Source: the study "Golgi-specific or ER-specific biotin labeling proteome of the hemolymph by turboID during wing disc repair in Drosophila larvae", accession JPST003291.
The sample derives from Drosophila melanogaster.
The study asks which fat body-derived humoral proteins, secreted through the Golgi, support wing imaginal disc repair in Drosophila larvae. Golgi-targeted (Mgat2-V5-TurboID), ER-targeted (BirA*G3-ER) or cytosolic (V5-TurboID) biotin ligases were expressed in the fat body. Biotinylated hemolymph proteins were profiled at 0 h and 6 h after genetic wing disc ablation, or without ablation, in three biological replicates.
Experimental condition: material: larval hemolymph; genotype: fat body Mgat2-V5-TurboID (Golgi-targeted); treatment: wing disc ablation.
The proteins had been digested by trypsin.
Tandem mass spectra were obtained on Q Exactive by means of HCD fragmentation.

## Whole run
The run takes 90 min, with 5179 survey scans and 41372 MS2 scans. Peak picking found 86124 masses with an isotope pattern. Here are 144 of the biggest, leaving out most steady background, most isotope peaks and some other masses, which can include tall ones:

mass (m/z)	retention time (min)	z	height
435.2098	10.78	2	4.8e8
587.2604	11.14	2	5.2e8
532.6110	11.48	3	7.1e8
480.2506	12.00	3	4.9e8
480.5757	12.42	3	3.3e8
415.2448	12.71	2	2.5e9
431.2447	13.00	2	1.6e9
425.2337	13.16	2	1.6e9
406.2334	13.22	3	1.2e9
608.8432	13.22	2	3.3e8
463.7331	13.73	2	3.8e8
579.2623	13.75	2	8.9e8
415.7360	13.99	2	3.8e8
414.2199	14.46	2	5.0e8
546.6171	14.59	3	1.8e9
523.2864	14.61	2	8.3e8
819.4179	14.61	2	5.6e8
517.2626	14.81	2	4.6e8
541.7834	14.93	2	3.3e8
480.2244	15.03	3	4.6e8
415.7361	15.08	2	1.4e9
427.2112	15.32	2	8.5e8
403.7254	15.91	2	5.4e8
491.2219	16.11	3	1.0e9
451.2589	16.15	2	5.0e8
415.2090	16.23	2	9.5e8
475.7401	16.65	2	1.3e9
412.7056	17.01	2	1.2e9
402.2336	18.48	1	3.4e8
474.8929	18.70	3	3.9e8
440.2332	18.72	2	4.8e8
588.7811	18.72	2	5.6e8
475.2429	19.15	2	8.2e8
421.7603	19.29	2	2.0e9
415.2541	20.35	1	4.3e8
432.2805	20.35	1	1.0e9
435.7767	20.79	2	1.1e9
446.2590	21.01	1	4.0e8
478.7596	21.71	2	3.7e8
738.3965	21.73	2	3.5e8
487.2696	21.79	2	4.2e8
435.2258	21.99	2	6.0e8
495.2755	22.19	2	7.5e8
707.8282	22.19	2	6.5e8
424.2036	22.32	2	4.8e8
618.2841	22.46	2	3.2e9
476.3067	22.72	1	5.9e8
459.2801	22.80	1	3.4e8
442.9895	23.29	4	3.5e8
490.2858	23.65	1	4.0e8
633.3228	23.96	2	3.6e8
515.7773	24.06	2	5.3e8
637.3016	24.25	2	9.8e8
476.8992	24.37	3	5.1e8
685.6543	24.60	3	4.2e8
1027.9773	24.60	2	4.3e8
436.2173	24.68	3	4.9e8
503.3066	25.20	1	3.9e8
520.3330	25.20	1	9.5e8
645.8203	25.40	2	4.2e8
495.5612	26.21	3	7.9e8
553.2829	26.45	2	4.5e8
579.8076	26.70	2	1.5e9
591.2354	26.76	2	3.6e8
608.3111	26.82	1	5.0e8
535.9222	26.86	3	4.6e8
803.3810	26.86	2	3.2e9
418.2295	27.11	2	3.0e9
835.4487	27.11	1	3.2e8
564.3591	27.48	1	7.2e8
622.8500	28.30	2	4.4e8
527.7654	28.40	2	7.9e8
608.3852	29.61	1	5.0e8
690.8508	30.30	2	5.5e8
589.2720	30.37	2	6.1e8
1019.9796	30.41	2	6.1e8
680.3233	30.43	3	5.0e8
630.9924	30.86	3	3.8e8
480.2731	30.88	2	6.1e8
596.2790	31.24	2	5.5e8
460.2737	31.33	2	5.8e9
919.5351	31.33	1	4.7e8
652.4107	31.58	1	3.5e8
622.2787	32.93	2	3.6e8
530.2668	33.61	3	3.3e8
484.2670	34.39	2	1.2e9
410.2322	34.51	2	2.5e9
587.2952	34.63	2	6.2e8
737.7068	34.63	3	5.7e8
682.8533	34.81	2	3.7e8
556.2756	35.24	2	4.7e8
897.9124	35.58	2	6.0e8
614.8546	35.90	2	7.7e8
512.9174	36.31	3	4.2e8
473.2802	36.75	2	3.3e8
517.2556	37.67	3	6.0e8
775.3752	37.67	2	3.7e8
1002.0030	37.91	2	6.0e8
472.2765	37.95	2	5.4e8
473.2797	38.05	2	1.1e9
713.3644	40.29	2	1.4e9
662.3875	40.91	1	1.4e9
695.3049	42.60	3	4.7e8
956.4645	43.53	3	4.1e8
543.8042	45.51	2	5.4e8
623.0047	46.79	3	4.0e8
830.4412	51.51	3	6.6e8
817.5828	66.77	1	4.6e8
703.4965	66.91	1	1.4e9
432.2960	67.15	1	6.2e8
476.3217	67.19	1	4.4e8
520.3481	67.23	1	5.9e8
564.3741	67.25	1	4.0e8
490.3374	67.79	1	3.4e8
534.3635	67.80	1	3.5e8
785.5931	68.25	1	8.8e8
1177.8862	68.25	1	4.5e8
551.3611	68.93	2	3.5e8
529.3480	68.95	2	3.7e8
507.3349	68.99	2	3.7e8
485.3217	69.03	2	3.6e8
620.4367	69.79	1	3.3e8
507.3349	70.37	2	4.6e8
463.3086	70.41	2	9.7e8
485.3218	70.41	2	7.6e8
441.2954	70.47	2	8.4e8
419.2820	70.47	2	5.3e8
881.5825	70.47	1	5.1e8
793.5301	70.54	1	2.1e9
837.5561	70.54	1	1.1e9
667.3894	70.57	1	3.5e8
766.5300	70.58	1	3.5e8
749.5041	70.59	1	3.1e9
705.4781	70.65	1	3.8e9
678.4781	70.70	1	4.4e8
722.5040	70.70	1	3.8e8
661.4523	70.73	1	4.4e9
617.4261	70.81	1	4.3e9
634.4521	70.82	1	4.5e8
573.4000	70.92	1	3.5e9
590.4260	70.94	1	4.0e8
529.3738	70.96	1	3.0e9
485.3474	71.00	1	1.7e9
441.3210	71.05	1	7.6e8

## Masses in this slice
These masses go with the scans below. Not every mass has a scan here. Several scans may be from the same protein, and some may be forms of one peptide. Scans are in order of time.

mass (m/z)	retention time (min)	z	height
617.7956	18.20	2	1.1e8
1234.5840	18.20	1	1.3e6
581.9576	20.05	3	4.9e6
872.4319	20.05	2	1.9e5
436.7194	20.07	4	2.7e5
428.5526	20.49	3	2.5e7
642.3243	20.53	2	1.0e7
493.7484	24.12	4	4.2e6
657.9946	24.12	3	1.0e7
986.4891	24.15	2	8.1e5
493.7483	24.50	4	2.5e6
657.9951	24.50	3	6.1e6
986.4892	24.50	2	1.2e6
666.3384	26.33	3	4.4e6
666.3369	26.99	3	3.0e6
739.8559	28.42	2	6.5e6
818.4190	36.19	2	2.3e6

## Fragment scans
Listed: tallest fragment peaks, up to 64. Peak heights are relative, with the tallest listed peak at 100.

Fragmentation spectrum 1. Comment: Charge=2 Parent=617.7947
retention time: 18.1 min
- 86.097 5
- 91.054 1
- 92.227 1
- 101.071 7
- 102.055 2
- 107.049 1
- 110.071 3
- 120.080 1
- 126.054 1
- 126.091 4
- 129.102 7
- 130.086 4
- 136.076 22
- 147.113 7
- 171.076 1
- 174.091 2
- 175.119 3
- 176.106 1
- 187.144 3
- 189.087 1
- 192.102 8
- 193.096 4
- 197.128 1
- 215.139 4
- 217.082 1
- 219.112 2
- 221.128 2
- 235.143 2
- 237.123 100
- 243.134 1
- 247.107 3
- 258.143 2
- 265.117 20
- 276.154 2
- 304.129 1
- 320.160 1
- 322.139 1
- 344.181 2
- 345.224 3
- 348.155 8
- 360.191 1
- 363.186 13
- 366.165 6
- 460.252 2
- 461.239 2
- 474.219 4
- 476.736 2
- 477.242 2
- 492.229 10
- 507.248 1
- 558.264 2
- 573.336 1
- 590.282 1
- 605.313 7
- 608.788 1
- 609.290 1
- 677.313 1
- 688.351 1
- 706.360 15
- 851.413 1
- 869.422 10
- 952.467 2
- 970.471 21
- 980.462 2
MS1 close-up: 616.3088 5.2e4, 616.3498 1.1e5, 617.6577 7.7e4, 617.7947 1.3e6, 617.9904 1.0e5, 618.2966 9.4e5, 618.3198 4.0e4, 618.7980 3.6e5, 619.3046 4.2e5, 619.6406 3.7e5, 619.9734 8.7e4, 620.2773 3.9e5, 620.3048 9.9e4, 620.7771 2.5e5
Possible sequences: {"TYTYTIESEK": "99%"}
Protein: Larval serum protein 1 beta chain (Lsp1beta, P11996)
Matched peaks: 86.097 [immonium L/I], 102.055 [immonium E], 129.102 [y1-H2O], 130.086 [y1-NH3], 136.076 [immonium Y], 147.113 [y1], 187.144 [internal-TI-CO], 189.087 [internal-ES-CO], 197.128 [internal-TI-H2O], 215.139 [internal-TI], 217.082 [internal-ES], 237.123 [a2], 243.134 [internal-IE], 247.107 [b2-H2O], 258.143 [y2-H2O], 265.117 [b2], 276.154 [y2], 344.181 [internal-TIE], 348.155 [b3-H2O], 363.186 [y3], 366.165 [b3], 474.219 [y4-H2O], 476.736 [y8-H2O(2+)], 477.242 [y8-H2O(2+)+i], 492.229 [y4], 558.264 [y9-H2O(2+)], 605.313 [y5], 608.788 [p-H2O(2+)], 609.290 [p-H2O(2+)+i], 688.351 [y6-H2O], 706.360 [y6], 851.413 [y7-H2O], 869.422 [y7], 952.467 [y8-H2O], 970.471 [y8]

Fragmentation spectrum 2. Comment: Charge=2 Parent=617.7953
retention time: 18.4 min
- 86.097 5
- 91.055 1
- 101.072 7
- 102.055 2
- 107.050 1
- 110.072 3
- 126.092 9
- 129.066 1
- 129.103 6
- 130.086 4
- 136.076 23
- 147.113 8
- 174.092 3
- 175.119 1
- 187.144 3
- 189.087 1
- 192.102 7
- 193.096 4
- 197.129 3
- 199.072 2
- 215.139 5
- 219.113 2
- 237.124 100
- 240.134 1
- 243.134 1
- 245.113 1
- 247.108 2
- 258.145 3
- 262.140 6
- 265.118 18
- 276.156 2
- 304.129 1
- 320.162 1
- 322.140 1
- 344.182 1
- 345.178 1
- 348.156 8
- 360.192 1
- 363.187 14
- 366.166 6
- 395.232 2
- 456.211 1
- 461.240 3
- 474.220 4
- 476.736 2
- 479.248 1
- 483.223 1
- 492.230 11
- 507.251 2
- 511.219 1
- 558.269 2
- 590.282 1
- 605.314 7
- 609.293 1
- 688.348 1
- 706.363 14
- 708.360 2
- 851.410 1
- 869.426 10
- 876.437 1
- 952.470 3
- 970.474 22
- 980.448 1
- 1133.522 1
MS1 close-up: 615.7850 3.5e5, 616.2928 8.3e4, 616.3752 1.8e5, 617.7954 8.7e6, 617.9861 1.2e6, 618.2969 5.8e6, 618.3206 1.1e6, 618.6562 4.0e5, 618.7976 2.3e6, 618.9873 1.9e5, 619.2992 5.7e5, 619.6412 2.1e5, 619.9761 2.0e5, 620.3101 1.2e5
Same precursor as scan 1 and at about the same time. Shared peaks include that scan's y1, y2, y3, y4, y5, y6, y7 and y8.
Possible sequences: {"TYTYTIESEK": "99%"}
Protein: Larval serum protein 1 beta chain (Lsp1beta, P11996)
Matched peaks: 86.097 [immonium L/I], 102.055 [immonium E], 129.103 [y1-H2O], 130.086 [y1-NH3], 136.076 [immonium Y], 147.113 [y1], 187.144 [internal-TI-CO], 197.129 [internal-TI-H2O], 215.139 [internal-TI], 237.124 [a2], 243.134 [internal-IE], 247.108 [b2-H2O], 258.145 [y2-H2O], 265.118 [b2], 276.156 [y2], 344.182 [internal-TIE], 345.178 [y3-H2O], 348.156 [b3-H2O], 363.187 [y3], 366.166 [b3], 474.220 [y4-H2O], 476.736 [y8-H2O(2+)], 479.248 [internal-TYTI], 492.230 [y4], 511.219 [b4-H2O], 558.269 [y9-H2O(2+)], 605.314 [y5], 688.348 [y6-H2O], 706.363 [y6], 851.410 [y7-H2O], 869.426 [y7], 952.470 [y8-H2O], 970.474 [y8]

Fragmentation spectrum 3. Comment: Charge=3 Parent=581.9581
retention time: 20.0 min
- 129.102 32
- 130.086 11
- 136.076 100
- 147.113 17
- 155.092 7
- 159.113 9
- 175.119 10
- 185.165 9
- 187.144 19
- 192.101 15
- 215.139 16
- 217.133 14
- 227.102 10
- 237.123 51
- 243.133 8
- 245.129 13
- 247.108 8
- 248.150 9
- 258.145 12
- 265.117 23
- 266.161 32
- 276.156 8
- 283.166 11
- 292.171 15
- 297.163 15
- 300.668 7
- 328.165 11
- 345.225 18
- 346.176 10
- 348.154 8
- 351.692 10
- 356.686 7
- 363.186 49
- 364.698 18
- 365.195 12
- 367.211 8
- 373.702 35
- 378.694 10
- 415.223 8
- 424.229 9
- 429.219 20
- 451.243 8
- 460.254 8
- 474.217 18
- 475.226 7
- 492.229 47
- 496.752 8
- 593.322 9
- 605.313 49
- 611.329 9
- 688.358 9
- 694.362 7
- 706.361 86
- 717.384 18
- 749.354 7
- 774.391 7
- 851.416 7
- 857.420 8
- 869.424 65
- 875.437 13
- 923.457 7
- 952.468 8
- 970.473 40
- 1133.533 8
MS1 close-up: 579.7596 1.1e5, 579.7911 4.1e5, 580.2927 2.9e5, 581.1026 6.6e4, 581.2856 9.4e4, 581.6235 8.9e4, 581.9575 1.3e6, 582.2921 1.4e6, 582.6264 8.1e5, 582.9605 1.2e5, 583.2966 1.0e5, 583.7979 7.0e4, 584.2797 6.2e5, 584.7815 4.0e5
Compared with scan 2, this peptide measures about 509.28 Da heavier. Recurring here: that scan's y1, y2, y3, y4, y5, y6, y7 and y8. Shifted by that mass: that scan's b2 to 774.391 (b6 here), b3 to 875.437 (b7 here).
Possible sequences: {"HKPFTYTYTIESEK": "99%"}
Protein: Larval serum protein 1 beta chain (Lsp1beta, P11996)
Matched peaks: 129.102 [y1-H2O], 130.086 [y1-NH3], 136.076 [immonium Y], 147.113 [y1], 187.144 [internal-TI-CO], 215.139 [internal-TI], 217.133 [internal-PF-CO], 237.123 [internal-TY-CO], 243.133 [internal-IE], 245.129 [internal-PF], 247.108 [internal-TY-H2O], 248.150 [b2-H2O], 258.145 [y2-H2O], 265.117 [internal-TY], 266.161 [b2], 276.156 [y2], 297.163 [b5-H2O(2+)], 328.165 [internal-PFT-H2O], 346.176 [internal-PFT], 363.186 [y3], 378.694 [b6-H2O(2+)], 429.219 [b7-H2O(2+)], 474.217 [y4-H2O], 492.229 [y4], 593.322 [b5-H2O], 605.313 [y5], 611.329 [b5], 706.361 [y6], 774.391 [b6], 851.416 [y7-H2O], 869.424 [y7], 875.437 [b7], 952.468 [y8-H2O], 970.473 [y8], 1133.533 [y9]

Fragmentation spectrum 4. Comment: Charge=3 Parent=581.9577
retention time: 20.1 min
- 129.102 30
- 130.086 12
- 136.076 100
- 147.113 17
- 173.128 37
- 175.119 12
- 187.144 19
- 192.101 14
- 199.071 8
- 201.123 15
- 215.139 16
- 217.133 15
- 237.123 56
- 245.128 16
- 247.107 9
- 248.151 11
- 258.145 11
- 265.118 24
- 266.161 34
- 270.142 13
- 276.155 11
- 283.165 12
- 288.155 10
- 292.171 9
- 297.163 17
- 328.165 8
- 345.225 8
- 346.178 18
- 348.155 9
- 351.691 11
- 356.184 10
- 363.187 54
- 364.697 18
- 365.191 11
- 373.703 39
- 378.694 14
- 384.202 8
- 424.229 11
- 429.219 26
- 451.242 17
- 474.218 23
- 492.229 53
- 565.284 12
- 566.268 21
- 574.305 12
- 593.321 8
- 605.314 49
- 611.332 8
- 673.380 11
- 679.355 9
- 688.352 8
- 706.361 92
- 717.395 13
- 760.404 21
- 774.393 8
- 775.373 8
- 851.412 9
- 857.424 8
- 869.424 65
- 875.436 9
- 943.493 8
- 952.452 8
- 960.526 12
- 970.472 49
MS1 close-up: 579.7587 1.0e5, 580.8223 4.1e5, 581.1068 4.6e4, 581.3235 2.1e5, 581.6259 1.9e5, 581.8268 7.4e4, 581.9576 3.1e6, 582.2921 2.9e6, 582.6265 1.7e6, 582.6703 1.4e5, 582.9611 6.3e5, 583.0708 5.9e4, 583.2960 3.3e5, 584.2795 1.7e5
The same precursor as scan 3 and at about the same time. The peaks in common include that scan's y1, y2, y3, y4, y5, y6, y7 and y8.
Possible sequences: {"HKPFTYTYTIESEK": "99%"}
Protein: Larval serum protein 1 beta chain (Lsp1beta, P11996)
Matched peaks: 129.102 [y1-H2O], 130.086 [y1-NH3], 136.076 [immonium Y], 147.113 [y1], 187.144 [internal-TI-CO], 215.139 [internal-TI], 217.133 [internal-PF-CO], 237.123 [internal-TY-CO], 245.128 [internal-PF], 247.107 [internal-TY-H2O], 248.151 [b2-H2O], 258.145 [y2-H2O], 265.118 [internal-TY], 266.161 [b2], 276.155 [y2], 297.163 [b5-H2O(2+)], 328.165 [internal-PFT-H2O], 346.178 [internal-PFT], 363.187 [y3], 378.694 [b6-H2O(2+)], 429.219 [b7-H2O(2+)], 474.218 [y4-H2O], 492.229 [y4], 593.321 [b5-H2O], 605.314 [y5], 611.332 [b5], 688.352 [y6-H2O], 706.361 [y6], 774.393 [b6], 851.412 [y7-H2O], 857.424 [b7-H2O], 869.424 [y7], 875.436 [b7], 952.452 [y8-H2O], 970.472 [y8]

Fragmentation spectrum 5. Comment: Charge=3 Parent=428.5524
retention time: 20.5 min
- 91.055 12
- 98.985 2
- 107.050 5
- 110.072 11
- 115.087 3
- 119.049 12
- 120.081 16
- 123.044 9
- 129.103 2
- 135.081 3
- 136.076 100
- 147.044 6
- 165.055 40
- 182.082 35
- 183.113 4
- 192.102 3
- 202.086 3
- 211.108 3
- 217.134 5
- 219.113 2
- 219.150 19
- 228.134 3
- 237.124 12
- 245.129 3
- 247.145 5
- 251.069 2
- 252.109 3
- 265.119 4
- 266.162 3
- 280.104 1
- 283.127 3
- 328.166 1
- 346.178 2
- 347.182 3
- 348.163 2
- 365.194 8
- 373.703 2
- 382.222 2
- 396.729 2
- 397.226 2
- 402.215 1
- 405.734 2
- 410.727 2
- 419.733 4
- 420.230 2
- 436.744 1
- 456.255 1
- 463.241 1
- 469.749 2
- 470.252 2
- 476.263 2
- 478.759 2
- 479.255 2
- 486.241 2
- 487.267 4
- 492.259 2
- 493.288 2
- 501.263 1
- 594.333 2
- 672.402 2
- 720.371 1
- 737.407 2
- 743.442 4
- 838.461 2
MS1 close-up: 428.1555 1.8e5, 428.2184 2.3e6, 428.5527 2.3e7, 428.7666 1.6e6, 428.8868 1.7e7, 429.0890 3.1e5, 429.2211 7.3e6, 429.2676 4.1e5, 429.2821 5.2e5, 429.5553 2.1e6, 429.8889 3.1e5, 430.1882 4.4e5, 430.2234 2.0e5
Possible sequences: {"LNHKPFTYTY": "99%"}
Protein: Larval serum protein 1 beta chain (Lsp1beta, P11996)
Matched peaks: 110.072 [immonium H], 120.081 [immonium F], 136.076 [immonium Y], 182.082 [y1], 211.108 [b2-NH3], 217.134 [internal-PF-CO], 228.134 [b2], 245.129 [internal-PF], 247.145 [b4(2+)], 252.109 [internal-NH], 265.119 [y2-H2O], 266.162 [internal-HK], 283.127 [y2], 328.166 [internal-PFT-H2O], 346.178 [internal-PFT], 347.182 [b3-H2O], 348.163 [b3-NH3], 365.194 [b3], 410.727 [b7-H2O(2+)], 419.733 [b7(2+)], 476.263 [b4-NH3], 492.259 [b8-H2O(2+)], 493.288 [b4], 501.263 [b8(2+)], 720.371 [b6-NH3], 737.407 [b6], 838.461 [b7]

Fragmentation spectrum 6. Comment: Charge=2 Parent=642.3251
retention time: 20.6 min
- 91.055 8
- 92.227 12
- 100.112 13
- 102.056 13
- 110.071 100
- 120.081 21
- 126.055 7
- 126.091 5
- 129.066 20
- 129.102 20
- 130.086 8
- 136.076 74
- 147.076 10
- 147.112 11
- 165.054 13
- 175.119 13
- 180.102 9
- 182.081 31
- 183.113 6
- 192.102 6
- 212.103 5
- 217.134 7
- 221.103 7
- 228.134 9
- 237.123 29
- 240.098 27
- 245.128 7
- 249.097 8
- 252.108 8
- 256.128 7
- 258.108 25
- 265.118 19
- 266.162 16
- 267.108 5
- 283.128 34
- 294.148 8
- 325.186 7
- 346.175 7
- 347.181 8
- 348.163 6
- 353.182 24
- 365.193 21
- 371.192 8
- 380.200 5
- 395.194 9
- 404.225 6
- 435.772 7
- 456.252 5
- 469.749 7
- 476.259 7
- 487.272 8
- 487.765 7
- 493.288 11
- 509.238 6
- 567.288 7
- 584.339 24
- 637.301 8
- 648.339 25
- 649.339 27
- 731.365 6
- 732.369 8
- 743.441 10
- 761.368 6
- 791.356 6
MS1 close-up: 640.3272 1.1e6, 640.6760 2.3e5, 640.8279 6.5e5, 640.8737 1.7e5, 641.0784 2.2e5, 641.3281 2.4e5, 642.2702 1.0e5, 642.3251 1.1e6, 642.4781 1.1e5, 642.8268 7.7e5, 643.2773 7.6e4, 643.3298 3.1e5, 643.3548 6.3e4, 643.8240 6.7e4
Same neutral mass as scan 5, at another charge and at about the same time. Recurring here: that scan's b2, b3, b4, y1 and y2.
Possible sequences: {"LNHKPFTYTY": "99%"}
Protein: Larval serum protein 1 beta chain (Lsp1beta, P11996)
Matched peaks: 110.071 [immonium H], 120.081 [immonium F], 136.076 [immonium Y], 182.081 [y1], 228.134 [b2], 265.118 [y2-H2O], 283.128 [y2], 346.175 [internal-PFT], 347.181 [b3-H2O], 348.163 [b3-NH3], 365.193 [b3], 476.259 [b4-NH3], 493.288 [b4], 509.238 [internal-PFTY], 791.356 [y6]

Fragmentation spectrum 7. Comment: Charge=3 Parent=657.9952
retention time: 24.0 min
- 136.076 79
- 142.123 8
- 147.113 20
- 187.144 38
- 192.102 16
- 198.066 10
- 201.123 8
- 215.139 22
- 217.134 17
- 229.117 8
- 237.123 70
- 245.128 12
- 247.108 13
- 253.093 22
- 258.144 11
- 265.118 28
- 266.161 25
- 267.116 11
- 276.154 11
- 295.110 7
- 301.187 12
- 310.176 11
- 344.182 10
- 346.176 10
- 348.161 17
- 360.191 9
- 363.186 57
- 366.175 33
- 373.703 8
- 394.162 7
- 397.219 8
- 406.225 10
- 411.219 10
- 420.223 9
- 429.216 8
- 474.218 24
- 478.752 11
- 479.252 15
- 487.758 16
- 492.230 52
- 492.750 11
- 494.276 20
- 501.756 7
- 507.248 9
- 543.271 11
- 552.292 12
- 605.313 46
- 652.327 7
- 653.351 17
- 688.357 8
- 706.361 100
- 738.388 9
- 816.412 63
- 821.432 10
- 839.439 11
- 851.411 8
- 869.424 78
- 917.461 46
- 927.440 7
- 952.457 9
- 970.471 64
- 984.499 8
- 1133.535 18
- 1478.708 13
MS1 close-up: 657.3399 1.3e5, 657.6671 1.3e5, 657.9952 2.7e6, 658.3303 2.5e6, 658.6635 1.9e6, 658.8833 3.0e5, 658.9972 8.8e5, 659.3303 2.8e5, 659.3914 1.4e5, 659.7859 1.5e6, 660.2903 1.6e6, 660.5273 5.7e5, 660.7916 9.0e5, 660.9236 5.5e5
Against scan 3, the neutral mass is about 228.11 Da heavier. Recurring here: scan 3's y2, y3, y4, y5, y6, y7, y8 and y9. Shifted by that mass: scan 3's b2 to 494.276 (b4 here), b5 to 839.439 (b7 here).
Possible sequences: {"LN(deam)HKPFTYTYTIESEK": "98%"}
Protein: Larval serum protein 1 beta chain (Lsp1beta, P11996)
Matched peaks: 136.076 [immonium Y], 147.113 [y1], 187.144 [internal-TI-CO], 201.123 [a2], 215.139 [internal-TI], 217.134 [internal-PF-CO], 229.117 [b2], 237.123 [internal-TY-CO], 245.128 [internal-PF], 247.108 [internal-TY-H2O], 253.093 [internal-N(deam)H], 258.144 [y2-H2O], 265.118 [internal-TY], 266.161 [internal-HK], 276.154 [y2], 344.182 [internal-TIE], 346.176 [internal-PFT], 363.186 [y3], 366.175 [b3], 411.219 [b7-H2O(2+)], 420.223 [b7(2+)], 474.218 [y4-H2O], 479.252 [internal-TYTI], 492.230 [y4], 492.750 [b8-H2O(2+)], 494.276 [b4], 501.756 [b8(2+)], 543.271 [b9-H2O(2+)], 605.313 [y5], 688.357 [y6-H2O], 706.361 [y6], 738.388 [b6], 821.432 [b7-H2O], 839.439 [b7], 851.411 [y7-H2O], 869.424 [y7], 952.457 [y8-H2O], 970.471 [y8], 984.499 [b8-H2O], 1133.535 [y9], 1478.708 [y12]

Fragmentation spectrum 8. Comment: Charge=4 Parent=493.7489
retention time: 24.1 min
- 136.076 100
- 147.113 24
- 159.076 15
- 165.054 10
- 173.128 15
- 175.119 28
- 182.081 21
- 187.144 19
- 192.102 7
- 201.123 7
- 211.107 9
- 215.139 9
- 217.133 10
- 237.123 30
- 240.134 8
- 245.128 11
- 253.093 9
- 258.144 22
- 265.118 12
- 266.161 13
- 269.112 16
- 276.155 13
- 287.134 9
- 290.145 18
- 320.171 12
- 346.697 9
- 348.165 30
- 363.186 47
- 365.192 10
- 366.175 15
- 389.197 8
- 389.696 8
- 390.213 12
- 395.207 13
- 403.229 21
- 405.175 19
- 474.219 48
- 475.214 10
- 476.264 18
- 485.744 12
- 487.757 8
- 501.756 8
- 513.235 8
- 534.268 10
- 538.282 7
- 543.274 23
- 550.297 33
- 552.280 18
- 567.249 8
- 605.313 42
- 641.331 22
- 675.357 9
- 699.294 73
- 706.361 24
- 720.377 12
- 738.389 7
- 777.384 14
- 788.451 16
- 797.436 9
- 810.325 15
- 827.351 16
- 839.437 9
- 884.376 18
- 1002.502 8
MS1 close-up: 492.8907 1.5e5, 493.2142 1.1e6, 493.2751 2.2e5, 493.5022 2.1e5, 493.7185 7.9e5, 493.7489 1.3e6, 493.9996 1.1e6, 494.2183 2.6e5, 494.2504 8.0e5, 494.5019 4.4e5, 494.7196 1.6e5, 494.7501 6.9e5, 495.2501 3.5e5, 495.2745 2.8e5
Same neutral mass as scan 7, in a different charge state and at about the same time. Recurring here: that scan's b6, b7, b8(2+), y1, y2, y3, y5 and y6.
Possible sequences: {"LN(deam)HKPFTYTYTIESEK": "80%"}
Protein: Larval serum protein 1 beta chain (Lsp1beta, P11996), if the peptide is right
Matched peaks: 136.076 [immonium Y], 147.113 [y1], 187.144 [internal-TI-CO], 201.123 [a2], 211.107 [b2-H2O], 215.139 [internal-TI], 217.133 [internal-PF-CO], 237.123 [internal-TY-CO], 245.128 [internal-PF], 253.093 [internal-N(deam)H], 258.144 [y2-H2O], 265.118 [internal-TY], 266.161 [internal-HK], 276.155 [y2], 348.165 [b3-H2O], 363.186 [y3], 366.175 [b3], 474.219 [y4-H2O], 476.264 [b4-H2O], 485.744 [y8(2+)], 501.756 [b8(2+)], 513.235 [internal-FTYT], 543.274 [b9-H2O(2+)], 552.280 [b9(2+)], 605.313 [y5], 706.361 [y6], 720.377 [b6-H2O], 738.389 [b6], 839.437 [b7], 1002.502 [b8]

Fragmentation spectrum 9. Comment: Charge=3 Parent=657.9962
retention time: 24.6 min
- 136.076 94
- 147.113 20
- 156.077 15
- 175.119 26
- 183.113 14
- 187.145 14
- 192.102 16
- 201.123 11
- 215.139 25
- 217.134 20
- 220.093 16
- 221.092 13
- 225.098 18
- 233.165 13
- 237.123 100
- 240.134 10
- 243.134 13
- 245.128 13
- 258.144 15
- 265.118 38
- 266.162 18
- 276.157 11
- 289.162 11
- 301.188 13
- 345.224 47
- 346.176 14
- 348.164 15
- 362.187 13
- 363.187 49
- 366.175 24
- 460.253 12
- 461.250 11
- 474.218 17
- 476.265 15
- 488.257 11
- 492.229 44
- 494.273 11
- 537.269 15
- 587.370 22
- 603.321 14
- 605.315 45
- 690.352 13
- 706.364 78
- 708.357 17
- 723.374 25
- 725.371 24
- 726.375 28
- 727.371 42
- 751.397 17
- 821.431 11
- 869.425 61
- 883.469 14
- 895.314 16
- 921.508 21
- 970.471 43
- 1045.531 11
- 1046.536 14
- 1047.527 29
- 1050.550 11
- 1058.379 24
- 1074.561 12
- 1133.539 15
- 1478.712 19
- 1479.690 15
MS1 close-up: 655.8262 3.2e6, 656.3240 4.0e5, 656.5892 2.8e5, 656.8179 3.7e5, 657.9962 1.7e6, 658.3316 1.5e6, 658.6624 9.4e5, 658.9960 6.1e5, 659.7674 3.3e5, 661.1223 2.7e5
Same precursor as scan 7. Recurring here: scan 7's y3, y4, y5, y6, y7, y8, y9 and y12.
Possible sequences: {"LN(deam)HKPFTYTYTIESEK": "95%"}
Protein: Larval serum protein 1 beta chain (Lsp1beta, P11996)
Matched peaks: 136.076 [immonium Y], 147.113 [y1], 201.123 [a2], 258.144 [y2-H2O], 276.157 [y2], 346.176 [internal-PFT], 348.164 [b3-H2O], 363.187 [y3], 366.175 [b3], 474.218 [y4-H2O], 476.265 [b4-H2O], 492.229 [y4], 494.273 [b4], 605.315 [y5], 706.364 [y6], 821.431 [b7-H2O], 869.425 [y7], 970.471 [y8], 1133.539 [y9], 1478.712 [y12]

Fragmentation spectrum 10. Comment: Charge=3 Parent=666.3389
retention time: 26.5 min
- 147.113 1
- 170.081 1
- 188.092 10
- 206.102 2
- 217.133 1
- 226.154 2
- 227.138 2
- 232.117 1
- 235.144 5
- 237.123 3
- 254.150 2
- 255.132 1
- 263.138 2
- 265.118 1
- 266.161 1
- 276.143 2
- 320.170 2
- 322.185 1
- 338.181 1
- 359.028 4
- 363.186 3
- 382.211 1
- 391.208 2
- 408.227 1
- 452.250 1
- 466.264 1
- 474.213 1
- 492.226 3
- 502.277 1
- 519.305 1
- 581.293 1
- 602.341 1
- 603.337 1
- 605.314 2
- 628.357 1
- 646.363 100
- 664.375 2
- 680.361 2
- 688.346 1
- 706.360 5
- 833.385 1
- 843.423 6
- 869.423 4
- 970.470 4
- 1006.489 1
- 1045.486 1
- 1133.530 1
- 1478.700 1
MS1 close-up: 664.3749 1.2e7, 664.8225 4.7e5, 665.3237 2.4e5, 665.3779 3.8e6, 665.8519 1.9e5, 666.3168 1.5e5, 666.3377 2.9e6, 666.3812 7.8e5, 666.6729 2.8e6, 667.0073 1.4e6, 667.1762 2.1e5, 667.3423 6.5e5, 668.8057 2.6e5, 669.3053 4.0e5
Against scan 9, the neutral mass is about 25.03 Da heavier. The peaks in common include that scan's y3, y4, y5, y6, y7, y8, y9 and y12. Moved by the same mass: that scan's b3 to 391.208, b4 to 519.305.
Possible sequences: {"(+26)-LNHKPFTYTYTIESEK": "85%"}
Protein: Larval serum protein 1 beta chain (Lsp1beta, P11996)
Matched peaks: 147.113 [y1], 226.154 [a2], 237.123 [b2-NH3], 254.150 [b2], 363.186 [y3], 382.211 [b6(2+)], 391.208 [b3], 474.213 [y4-H2O], 492.226 [y4], 502.277 [b4-NH3], 519.305 [b4], 605.314 [y5], 688.346 [y6-H2O], 706.360 [y6], 869.423 [y7], 970.470 [y8], 1133.530 [y9], 1478.700 [y12]

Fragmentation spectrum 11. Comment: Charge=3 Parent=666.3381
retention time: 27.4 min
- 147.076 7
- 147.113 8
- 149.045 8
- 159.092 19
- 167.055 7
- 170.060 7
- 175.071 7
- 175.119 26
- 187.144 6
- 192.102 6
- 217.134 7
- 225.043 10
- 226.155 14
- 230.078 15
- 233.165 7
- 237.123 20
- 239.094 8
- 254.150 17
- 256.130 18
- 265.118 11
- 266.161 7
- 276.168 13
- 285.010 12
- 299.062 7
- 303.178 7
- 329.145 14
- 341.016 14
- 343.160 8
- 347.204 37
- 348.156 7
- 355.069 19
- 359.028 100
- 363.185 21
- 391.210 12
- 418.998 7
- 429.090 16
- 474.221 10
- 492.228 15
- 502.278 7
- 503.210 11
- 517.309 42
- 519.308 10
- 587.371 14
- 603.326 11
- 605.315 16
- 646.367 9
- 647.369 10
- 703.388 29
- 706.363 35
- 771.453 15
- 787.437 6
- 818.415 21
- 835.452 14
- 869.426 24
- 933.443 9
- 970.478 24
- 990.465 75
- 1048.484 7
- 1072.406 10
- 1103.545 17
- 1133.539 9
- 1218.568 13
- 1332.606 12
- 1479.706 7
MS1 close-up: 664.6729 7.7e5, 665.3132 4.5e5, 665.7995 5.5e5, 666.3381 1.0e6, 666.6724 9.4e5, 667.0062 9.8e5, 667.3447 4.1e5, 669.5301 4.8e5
The same precursor as scan 10. The peaks in common include scan 10's y1, y3, y4, y5, y6, y7, y8 and y9.
Possible sequences: {"(+26)-LNHKPFTYTYTIESEK": "80%"}
Protein: Larval serum protein 1 beta chain (Lsp1beta, P11996), if the peptide is right
Matched peaks: 147.113 [y1], 226.155 [a2], 237.123 [b2-NH3], 254.150 [b2], 363.185 [y3], 391.210 [b3], 474.221 [y4-H2O], 492.228 [y4], 502.278 [b4-NH3], 519.308 [b4], 605.315 [y5], 706.363 [y6], 869.426 [y7], 970.478 [y8], 1133.539 [y9]

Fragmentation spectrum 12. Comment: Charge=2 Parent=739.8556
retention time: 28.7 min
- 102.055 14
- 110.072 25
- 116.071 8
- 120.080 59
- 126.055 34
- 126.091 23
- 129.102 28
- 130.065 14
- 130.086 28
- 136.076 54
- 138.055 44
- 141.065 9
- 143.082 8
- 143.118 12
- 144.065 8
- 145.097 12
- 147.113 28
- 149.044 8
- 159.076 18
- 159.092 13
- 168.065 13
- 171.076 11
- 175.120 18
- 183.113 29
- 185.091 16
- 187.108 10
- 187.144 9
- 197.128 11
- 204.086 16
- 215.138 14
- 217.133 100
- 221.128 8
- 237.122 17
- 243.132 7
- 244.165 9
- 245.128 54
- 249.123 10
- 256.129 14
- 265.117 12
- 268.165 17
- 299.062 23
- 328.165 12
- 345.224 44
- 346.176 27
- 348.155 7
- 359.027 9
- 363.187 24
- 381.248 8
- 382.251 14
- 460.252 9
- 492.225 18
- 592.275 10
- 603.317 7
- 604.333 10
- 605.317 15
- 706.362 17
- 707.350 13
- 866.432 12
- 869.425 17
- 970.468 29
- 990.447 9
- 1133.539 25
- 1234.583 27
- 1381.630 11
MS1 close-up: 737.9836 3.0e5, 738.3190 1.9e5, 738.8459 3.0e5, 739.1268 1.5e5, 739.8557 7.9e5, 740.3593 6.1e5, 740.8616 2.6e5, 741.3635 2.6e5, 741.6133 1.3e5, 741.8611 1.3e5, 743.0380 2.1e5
Relative to scan 2, the neutral mass is about 244.12 Da heavier. Recurring here: scan 2's y1, y3, y4, y5, y6, y7 and y8.
Possible sequences: {"PFTYTYTIESEK": "99%"}
Protein: Larval serum protein 1 beta chain (Lsp1beta, P11996)
Matched peaks: 102.055 [immonium E], 120.080 [immonium F], 129.102 [y1-H2O], 130.086 [y1-NH3], 136.076 [immonium Y], 147.113 [y1], 187.144 [internal-TI-CO], 197.128 [internal-TI-H2O], 215.138 [internal-TI], 217.133 [a2], 221.128 [internal-FT-CO], 237.122 [internal-TY-CO], 243.132 [internal-IE], 245.128 [b2], 249.123 [internal-FT], 265.117 [internal-TY], 328.165 [b3-H2O], 346.176 [b3], 363.187 [y3], 492.225 [y4], 592.275 [b5-H2O], 605.317 [y5], 706.362 [y6], 869.425 [y7], 970.468 [y8], 1133.539 [y9], 1234.583 [y10]

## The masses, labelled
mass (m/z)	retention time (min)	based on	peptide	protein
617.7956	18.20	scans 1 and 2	TYTYTIESEK	Lsp1beta
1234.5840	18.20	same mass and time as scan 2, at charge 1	TYTYTIESEK	Lsp1beta
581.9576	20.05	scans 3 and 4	HKPFTYTYTIESEK	Lsp1beta
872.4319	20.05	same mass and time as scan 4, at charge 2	HKPFTYTYTIESEK	Lsp1beta
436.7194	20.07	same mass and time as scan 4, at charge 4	HKPFTYTYTIESEK	Lsp1beta
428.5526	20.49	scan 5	LNHKPFTYTY	Lsp1beta
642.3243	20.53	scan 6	LNHKPFTYTY	Lsp1beta
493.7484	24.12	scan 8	LN(deam)HKPFTYTYTIESEK (uncertain)	Lsp1beta, if the peptide is right
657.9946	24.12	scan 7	LN(deam)HKPFTYTYTIESEK	Lsp1beta
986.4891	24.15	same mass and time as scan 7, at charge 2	LN(deam)HKPFTYTYTIESEK	Lsp1beta
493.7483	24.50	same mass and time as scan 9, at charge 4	LN(deam)HKPFTYTYTIESEK	Lsp1beta
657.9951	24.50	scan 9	LN(deam)HKPFTYTYTIESEK	Lsp1beta
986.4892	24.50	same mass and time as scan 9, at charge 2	LN(deam)HKPFTYTYTIESEK	Lsp1beta
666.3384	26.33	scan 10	(+26)-LNHKPFTYTYTIESEK	Lsp1beta
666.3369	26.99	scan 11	(+26)-LNHKPFTYTYTIESEK (uncertain)	Lsp1beta, if the peptide is right
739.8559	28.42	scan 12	PFTYTYTIESEK	Lsp1beta
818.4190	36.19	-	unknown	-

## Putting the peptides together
- Scans 1, 2, 3, 4, 5, 6, 7, 9, 10 and 12: 5 peptides of Larval serum protein 1 beta chain (Lsp1beta, P11996). These scans cover residues 565-580 of its 789 residues. Scans 8 and 11 may belong here too.